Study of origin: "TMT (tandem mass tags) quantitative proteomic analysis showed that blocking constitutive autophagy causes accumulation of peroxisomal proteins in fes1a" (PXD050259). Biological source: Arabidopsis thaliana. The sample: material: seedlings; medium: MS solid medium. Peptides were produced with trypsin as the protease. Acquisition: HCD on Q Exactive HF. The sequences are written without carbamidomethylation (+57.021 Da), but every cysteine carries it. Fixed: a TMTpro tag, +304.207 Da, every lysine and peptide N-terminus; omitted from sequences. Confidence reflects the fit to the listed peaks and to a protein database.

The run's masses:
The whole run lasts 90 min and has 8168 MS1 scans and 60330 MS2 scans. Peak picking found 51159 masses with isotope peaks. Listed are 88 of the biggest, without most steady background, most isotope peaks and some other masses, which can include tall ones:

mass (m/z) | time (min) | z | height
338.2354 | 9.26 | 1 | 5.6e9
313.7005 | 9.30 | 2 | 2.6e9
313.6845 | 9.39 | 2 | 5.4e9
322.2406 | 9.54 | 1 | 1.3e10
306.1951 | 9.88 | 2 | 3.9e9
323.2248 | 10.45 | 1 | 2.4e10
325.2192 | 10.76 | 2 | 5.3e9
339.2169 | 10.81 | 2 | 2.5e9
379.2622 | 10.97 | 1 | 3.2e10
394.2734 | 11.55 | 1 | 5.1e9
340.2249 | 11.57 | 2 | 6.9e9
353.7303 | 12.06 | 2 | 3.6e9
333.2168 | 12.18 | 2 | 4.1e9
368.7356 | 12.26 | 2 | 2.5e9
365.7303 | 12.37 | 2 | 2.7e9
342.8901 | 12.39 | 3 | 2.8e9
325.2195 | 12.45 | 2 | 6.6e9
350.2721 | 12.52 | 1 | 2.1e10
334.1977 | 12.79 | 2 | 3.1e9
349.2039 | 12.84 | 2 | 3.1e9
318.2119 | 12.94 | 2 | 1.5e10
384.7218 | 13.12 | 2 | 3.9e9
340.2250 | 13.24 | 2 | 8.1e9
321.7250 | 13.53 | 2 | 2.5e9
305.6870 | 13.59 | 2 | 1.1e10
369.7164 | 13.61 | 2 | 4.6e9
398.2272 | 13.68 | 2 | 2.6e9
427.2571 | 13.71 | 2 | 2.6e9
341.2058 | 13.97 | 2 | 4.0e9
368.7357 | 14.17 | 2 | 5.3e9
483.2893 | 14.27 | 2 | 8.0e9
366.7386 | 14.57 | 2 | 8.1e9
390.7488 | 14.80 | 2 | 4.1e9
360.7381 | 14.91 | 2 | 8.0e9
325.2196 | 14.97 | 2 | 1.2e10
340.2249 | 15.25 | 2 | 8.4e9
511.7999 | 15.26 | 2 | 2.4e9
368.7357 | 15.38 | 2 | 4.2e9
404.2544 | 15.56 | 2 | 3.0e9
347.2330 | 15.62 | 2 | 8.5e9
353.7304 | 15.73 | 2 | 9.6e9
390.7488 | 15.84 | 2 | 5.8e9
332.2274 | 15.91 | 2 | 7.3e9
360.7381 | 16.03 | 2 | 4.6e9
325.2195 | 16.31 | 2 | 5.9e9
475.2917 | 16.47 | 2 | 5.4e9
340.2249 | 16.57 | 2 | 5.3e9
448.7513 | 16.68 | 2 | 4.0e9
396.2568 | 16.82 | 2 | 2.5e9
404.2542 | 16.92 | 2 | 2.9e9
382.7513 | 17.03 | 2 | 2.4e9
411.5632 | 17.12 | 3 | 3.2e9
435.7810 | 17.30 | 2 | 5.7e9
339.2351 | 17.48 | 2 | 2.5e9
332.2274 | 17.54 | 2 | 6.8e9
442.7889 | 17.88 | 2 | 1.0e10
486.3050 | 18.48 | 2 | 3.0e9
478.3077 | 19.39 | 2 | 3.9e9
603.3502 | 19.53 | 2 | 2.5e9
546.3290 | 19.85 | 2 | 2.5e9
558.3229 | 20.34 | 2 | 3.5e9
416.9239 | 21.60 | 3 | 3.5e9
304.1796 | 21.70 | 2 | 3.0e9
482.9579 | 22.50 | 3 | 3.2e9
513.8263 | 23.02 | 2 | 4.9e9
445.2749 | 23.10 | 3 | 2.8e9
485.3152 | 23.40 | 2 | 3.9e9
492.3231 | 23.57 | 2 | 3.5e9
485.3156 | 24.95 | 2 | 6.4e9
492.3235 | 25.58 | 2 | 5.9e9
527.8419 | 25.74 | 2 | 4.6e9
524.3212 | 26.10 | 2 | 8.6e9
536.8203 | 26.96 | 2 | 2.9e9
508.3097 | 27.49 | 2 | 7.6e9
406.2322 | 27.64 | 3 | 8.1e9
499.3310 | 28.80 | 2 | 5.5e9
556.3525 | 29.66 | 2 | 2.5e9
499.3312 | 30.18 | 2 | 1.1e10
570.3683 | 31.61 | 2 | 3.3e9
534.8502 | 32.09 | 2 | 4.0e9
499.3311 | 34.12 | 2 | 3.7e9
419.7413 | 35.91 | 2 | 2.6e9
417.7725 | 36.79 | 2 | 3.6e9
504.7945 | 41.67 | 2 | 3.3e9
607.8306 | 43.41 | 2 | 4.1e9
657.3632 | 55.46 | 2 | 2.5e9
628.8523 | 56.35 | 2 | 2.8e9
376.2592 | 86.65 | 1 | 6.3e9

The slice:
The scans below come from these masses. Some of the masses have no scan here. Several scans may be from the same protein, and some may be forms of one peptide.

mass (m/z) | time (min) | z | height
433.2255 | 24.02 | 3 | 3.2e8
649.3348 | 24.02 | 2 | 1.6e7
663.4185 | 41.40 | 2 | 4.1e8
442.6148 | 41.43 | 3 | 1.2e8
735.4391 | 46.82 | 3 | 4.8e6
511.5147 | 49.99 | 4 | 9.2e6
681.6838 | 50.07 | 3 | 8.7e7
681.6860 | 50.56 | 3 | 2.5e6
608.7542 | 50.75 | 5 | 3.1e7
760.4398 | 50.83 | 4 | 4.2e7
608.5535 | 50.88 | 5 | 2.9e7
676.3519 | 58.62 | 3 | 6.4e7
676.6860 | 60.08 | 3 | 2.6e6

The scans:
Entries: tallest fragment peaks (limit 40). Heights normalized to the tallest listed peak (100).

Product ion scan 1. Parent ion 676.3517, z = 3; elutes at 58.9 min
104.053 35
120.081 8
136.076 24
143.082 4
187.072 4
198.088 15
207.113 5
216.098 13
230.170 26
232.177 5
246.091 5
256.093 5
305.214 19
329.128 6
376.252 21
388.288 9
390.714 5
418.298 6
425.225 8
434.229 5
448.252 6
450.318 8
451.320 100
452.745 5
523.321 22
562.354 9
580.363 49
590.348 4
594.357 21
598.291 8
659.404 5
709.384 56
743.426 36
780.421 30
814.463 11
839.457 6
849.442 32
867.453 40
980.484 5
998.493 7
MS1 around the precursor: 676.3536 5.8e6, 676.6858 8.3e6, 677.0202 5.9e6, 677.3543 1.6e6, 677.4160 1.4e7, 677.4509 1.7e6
Marked peaks:
- y1, 451.320
- y2, 580.363
- y3, 743.426
- y4, 814.463
- b1, 376.252
- b2, 523.321
- b3, 594.357
- b4, 709.384
- b5, 780.421
- b6, 867.453
- b7, 998.493
- y2-H2O, 562.354
- b6-H2O, 849.442
- b7-H2O, 980.484
- a6, 839.457
- int AD, 187.072
- int NT-H2O, 198.088
- int NT, 216.098
- int MN, 246.091
- Imm-M, 104.053
- Imm-F, 120.081
- Imm-Y, 136.076
- intact tag, 305.214
Candidates: {"AFADASMNTAYEK": "almost certain"}
From: Cytosolic isocitrate dehydrogenase [NADP] (CICDH, Q9SRZ6)

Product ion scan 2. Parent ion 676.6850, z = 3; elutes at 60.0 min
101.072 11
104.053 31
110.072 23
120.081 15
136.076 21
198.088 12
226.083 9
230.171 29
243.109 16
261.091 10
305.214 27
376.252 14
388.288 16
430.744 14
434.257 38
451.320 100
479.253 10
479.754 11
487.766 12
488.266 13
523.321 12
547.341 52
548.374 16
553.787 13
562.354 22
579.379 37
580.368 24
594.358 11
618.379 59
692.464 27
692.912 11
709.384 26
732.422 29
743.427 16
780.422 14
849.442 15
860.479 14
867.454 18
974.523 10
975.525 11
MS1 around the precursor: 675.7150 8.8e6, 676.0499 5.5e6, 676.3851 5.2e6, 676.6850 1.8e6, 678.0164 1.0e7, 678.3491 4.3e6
Marked peaks:
- y1, 451.320
- y2, 580.368
- y3, 743.427
- b1, 376.252
- b2, 523.321
- b3, 594.358
- b4, 709.384
- b5, 780.422
- b6, 867.454
- y2-H2O, 562.354
- b6-H2O, 849.442
- Imm-M, 104.053
- Imm-F, 120.081
- Imm-Y, 136.076
- intact tag, 305.214
Candidates: {"AFADASMNTAYEK as its M+1 isotope": "highly likely"}
From: Cytosolic isocitrate dehydrogenase [NADP] (CICDH, Q9SRZ6)

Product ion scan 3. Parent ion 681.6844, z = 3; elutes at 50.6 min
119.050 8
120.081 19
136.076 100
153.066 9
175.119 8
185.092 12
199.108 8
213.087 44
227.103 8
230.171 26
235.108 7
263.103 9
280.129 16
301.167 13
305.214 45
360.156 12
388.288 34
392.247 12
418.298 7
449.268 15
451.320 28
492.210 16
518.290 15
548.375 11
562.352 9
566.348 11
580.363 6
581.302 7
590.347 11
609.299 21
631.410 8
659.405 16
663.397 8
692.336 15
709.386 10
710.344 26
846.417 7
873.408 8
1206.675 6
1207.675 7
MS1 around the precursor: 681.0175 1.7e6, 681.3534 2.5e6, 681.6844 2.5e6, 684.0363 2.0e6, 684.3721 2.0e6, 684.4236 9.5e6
Compared with scan 1, this peptide measures about 16.00 Da heavier. The peaks in common include that scan's b4, y1 and y2.
Marked peaks:
- y1, 451.320
- y2, 580.363
- b4, 709.386
- y2-H2O, 562.352
- Imm-F, 120.081
- Imm-Y, 136.076
- intact tag, 305.214
Candidates: {"AFADASM[Oxidation]NTAYEK": "highly likely"}
From: Cytosolic isocitrate dehydrogenase [NADP] (CICDH, Q9SRZ6)

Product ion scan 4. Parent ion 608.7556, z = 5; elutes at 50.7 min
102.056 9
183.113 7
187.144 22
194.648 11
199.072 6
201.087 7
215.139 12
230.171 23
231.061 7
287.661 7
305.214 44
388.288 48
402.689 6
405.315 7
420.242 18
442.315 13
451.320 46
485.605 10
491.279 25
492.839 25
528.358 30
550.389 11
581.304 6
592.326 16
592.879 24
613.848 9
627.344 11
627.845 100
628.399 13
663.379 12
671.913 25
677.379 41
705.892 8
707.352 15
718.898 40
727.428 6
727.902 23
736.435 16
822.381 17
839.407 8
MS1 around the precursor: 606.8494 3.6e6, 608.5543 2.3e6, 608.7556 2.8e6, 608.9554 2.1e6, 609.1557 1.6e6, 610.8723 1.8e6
Marked peaks:
- y1, 451.320
- y2(2+), 442.315
- y3(2+), 492.839
- y4(2+), 528.358
- y5(2+), 592.879
- y6(2+), 628.399
- y7(2+), 671.913
- y8(2+), 736.435
- b1, 420.242
- b2, 491.279
- b3, 592.326
- b4, 707.352
- b5, 822.381
- b6(2+), 627.845
- b7(2+), 677.379
- b8(2+), 727.902
- y8-H2O(2+), 727.428
- b8-H2O(2+), 718.898
- int TI-CO, 187.144
- int AE, 201.087
- int TI, 215.139
- int DD, 231.061
- Imm-E, 102.056
- intact tag, 305.214
Candidates: {"DATDDKVTIESAEATKK as its M+1 isotope": "almost certain"}
From: Cytosolic isocitrate dehydrogenase [NADP] (CICDH, Q9SRZ6)

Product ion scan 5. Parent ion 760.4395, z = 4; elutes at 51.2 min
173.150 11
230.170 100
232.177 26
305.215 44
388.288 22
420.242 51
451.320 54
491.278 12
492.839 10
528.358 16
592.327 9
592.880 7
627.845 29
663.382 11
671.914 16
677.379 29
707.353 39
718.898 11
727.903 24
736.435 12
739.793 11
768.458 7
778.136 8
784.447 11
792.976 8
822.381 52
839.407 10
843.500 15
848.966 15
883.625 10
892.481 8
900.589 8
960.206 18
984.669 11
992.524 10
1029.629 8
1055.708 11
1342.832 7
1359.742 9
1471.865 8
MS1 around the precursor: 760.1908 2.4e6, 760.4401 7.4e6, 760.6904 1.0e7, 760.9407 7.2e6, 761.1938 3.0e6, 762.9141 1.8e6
Marked peaks:
- y1, 451.320
- y2, 883.625
- y3, 984.669
- y3(2+), 492.839
- y4, 1055.708
- y4(2+), 528.358
- y5(2+), 592.880
- y7(2+), 671.914
- y8, 1471.865
- y8(2+), 736.435
- y9(2+), 792.976
- y10(2+), 843.500
- y12(3+), 739.793
- y13(3+), 778.136
- b1, 420.242
- b2, 491.278
- b3, 592.327
- b4, 707.353
- b5, 822.381
- b6(2+), 627.845
- b7(2+), 677.379
- b8(2+), 727.903
- b9(2+), 784.447
- b10(2+), 848.966
- b11(2+), 892.481
- b13(2+), 992.524
- b8-H2O(2+), 718.898
- intact tag, 305.215
Candidates: {"DATDDKVTIESAEATKK": "almost certain"}
From: Cytosolic isocitrate dehydrogenase [NADP] (CICDH, Q9SRZ6)

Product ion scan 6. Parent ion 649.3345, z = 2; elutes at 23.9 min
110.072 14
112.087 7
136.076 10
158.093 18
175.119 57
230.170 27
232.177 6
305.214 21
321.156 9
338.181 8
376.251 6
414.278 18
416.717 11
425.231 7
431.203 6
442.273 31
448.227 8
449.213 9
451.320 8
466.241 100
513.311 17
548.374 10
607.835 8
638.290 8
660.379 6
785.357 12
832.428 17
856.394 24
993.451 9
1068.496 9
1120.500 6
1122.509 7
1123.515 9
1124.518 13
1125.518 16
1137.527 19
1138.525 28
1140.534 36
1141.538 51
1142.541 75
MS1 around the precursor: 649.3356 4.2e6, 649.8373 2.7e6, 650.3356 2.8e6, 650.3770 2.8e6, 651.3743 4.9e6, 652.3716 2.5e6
Marked peaks:
- y1, 175.119
- y2, 338.181
- y3, 466.241
- y5, 638.290
- y6, 785.357
- y7, 856.394
- b1, 442.273
- b2, 513.311
- b3, 660.379
- b5, 832.428
- b5(2+), 416.717
- y1-NH3, 158.093
- y2-NH3, 321.156
- y3-H2O, 448.227
- y3-NH3, 449.213
- a1, 414.278
- Imm-H, 110.072
- Imm-R-NH3, 112.087
- Imm-Y, 136.076
- intact tag, 305.214
Candidates: {"HAFGDQYR": "almost certain"}
From: Cytosolic isocitrate dehydrogenase [NADP] (CICDH, Q9SRZ6) (or a close relative)

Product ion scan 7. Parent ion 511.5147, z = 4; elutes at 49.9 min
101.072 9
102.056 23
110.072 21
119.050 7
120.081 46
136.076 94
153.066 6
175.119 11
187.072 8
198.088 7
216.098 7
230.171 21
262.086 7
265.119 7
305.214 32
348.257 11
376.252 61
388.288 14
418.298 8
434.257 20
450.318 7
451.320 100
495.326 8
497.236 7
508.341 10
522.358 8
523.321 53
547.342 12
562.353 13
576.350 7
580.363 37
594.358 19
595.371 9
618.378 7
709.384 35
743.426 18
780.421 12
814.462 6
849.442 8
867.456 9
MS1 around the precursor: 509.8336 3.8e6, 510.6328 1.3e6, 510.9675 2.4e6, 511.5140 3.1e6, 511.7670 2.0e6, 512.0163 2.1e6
Same neutral mass as scan 3, in a different charge state. Recurring here: that scan's b4, y1 and y2.
Marked peaks:
- y1, 451.320
- y2, 580.363
- y3, 743.426
- y4, 814.462
- b1, 376.252
- b2, 523.321
- b3, 594.358
- b4, 709.384
- b5, 780.421
- b6, 867.456
- y2-H2O, 562.353
- b3-H2O, 576.350
- b6-H2O, 849.442
- a1, 348.257
- a2, 495.326
- int AD, 187.072
- int NT-H2O, 198.088
- int NT, 216.098
- int M[Oxidation]N, 262.086
- Imm-E, 102.056
- Imm-F, 120.081
- Imm-Y, 136.076
- intact tag, 305.214
Candidates: {"AFADASM[Oxidation]NTAYEK": "almost certain"}
From: Cytosolic isocitrate dehydrogenase [NADP] (CICDH, Q9SRZ6)

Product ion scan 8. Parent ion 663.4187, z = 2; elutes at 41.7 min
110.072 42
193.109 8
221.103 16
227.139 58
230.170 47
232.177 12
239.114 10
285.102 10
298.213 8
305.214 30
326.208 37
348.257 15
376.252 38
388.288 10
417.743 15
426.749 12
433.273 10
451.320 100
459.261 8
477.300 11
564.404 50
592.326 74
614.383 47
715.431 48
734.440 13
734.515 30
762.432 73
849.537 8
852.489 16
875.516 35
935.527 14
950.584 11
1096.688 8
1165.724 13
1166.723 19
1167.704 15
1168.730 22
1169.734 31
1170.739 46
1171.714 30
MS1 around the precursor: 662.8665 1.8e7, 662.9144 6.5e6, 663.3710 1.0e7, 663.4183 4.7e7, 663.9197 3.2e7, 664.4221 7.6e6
Marked peaks:
- y1, 451.320
- y2, 564.404
- y4, 734.515
- y5, 849.537
- y6, 950.584
- b1, 376.252
- b2, 477.300
- b3, 592.326
- b5, 762.432
- b6, 875.516
- a1, 348.257
- a5, 734.440
- intact tag, 305.214
Candidates: {"ATDAVIK": "highly likely"}
From: Cytosolic isocitrate dehydrogenase [NADP] (CICDH, Q9SRZ6)

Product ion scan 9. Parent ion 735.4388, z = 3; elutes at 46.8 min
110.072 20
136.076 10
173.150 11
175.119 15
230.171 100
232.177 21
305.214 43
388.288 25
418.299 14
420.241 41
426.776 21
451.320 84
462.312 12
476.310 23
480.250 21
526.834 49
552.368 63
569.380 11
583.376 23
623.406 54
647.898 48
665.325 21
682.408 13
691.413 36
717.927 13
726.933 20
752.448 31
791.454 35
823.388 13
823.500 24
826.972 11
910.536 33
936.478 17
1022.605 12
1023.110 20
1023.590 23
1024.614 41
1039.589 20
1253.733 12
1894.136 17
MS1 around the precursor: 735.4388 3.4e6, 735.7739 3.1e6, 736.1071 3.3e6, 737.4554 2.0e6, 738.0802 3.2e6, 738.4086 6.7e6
Marked peaks:
- y1, 451.320
- y2, 552.368
- y3, 623.406
- y4, 752.448
- b1, 420.241
- b2(2+), 426.776
- b3(2+), 476.310
- b4(2+), 526.834
- b5(2+), 583.376
- b6(2+), 647.898
- b7(2+), 691.413
- b8(2+), 726.933
- b9(2+), 791.454
- b10(2+), 826.972
- b7-H2O(2+), 682.408
- b8-H2O(2+), 717.927
- intact tag, 305.214
Candidates: {"DKVTIESAEATK": "almost certain"}
From: Cytosolic isocitrate dehydrogenase [NADP] (CICDH, Q9SRZ6)

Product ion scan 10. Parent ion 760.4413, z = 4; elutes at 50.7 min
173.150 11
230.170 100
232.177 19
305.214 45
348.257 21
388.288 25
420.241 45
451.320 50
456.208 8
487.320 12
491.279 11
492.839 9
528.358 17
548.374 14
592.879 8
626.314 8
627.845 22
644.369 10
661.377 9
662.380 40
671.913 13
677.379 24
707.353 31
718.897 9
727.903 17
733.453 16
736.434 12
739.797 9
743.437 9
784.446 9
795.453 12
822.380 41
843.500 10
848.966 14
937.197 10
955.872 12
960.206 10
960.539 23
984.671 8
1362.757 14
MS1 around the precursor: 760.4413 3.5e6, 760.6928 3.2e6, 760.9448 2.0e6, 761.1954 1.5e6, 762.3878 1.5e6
Same precursor as scan 5. Shared peaks include that scan's y3, y3(2+), y4(2+), y5(2+), y7(2+), y8(2+), y10(2+) and y12(3+).
Marked peaks:
- y1, 451.320
- y3, 984.671
- y3(2+), 492.839
- y4(2+), 528.358
- y5(2+), 592.879
- y7(2+), 671.913
- y8(2+), 736.434
- y10(2+), 843.500
- y12(3+), 739.797
- b1, 420.241
- b2, 491.279
- b4, 707.353
- b5, 822.380
- b6(2+), 627.845
- b7(2+), 677.379
- b8(2+), 727.903
- b9(2+), 784.446
- b10(2+), 848.966
- b8-H2O(2+), 718.897
- intact tag, 305.214
Candidates: {"DATDDKVTIESAEATKK": "almost certain"}
From: Cytosolic isocitrate dehydrogenase [NADP] (CICDH, Q9SRZ6)

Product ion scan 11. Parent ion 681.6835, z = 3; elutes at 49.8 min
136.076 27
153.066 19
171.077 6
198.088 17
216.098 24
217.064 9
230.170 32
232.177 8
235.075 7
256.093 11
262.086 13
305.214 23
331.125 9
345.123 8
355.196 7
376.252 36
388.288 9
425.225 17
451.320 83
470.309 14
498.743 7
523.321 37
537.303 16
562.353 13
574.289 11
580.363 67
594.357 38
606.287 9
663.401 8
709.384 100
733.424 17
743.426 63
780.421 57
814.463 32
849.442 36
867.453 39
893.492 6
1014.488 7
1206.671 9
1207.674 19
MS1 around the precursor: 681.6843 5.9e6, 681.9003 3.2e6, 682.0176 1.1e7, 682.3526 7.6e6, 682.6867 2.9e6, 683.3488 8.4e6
Same neutral mass as scan 7, in a different charge state and at about the same time. The peaks in common include that scan's b3, b4, b5, b6, y1, y2, y3 and y4.
Marked peaks:
- y1, 451.320
- y2, 580.363
- y3, 743.426
- y4, 814.463
- b1, 376.252
- b2, 523.321
- b3, 594.357
- b4, 709.384
- b5, 780.421
- b6, 867.453
- b7, 1014.488
- y2-H2O, 562.353
- b6-H2O, 849.442
- int NT-H2O, 198.088
- int NT, 216.098
- int SM[Oxidation]-H2O, 217.064
- int SM[Oxidation], 235.075
- int M[Oxidation]N, 262.086
- Imm-Y, 136.076
- intact tag, 305.214
Candidates: {"AFADASM[Oxidation]NTAYEK": "almost certain"}
From: Cytosolic isocitrate dehydrogenase [NADP] (CICDH, Q9SRZ6)

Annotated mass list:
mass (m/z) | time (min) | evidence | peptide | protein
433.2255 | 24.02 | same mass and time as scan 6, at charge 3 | HAFGDQYR | CICDH (or a close relative)
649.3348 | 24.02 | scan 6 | HAFGDQYR | CICDH (or a close relative)
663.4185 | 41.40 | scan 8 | ATDAVIK | CICDH
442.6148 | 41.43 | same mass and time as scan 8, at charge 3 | ATDAVIK | CICDH
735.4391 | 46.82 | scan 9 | DKVTIESAEATK | CICDH
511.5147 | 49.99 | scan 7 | AFADASM[Oxidation]NTAYEK | CICDH
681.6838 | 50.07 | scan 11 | AFADASM[Oxidation]NTAYEK | CICDH
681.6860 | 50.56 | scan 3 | AFADASM[Oxidation]NTAYEK | CICDH
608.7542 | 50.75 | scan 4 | DATDDKVTIESAEATKK as its M+1 isotope | CICDH
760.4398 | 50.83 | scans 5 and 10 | DATDDKVTIESAEATKK | CICDH
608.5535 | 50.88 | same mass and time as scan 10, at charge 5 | DATDDKVTIESAEATKK | CICDH
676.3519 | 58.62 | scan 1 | AFADASMNTAYEK | CICDH
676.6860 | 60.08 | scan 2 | AFADASMNTAYEK as its M+1 isotope | CICDH

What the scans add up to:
- Scans 1, 2, 3, 4, 5, 6, 7, 8, 9, 10 and 11: 5 peptides of Cytosolic isocitrate dehydrogenase [NADP] (CICDH, Q9SRZ6). These scans cover residues 52-68, 135-149 and 191-203 of its 410 residues. 1 of the peptides could also come from a close relative.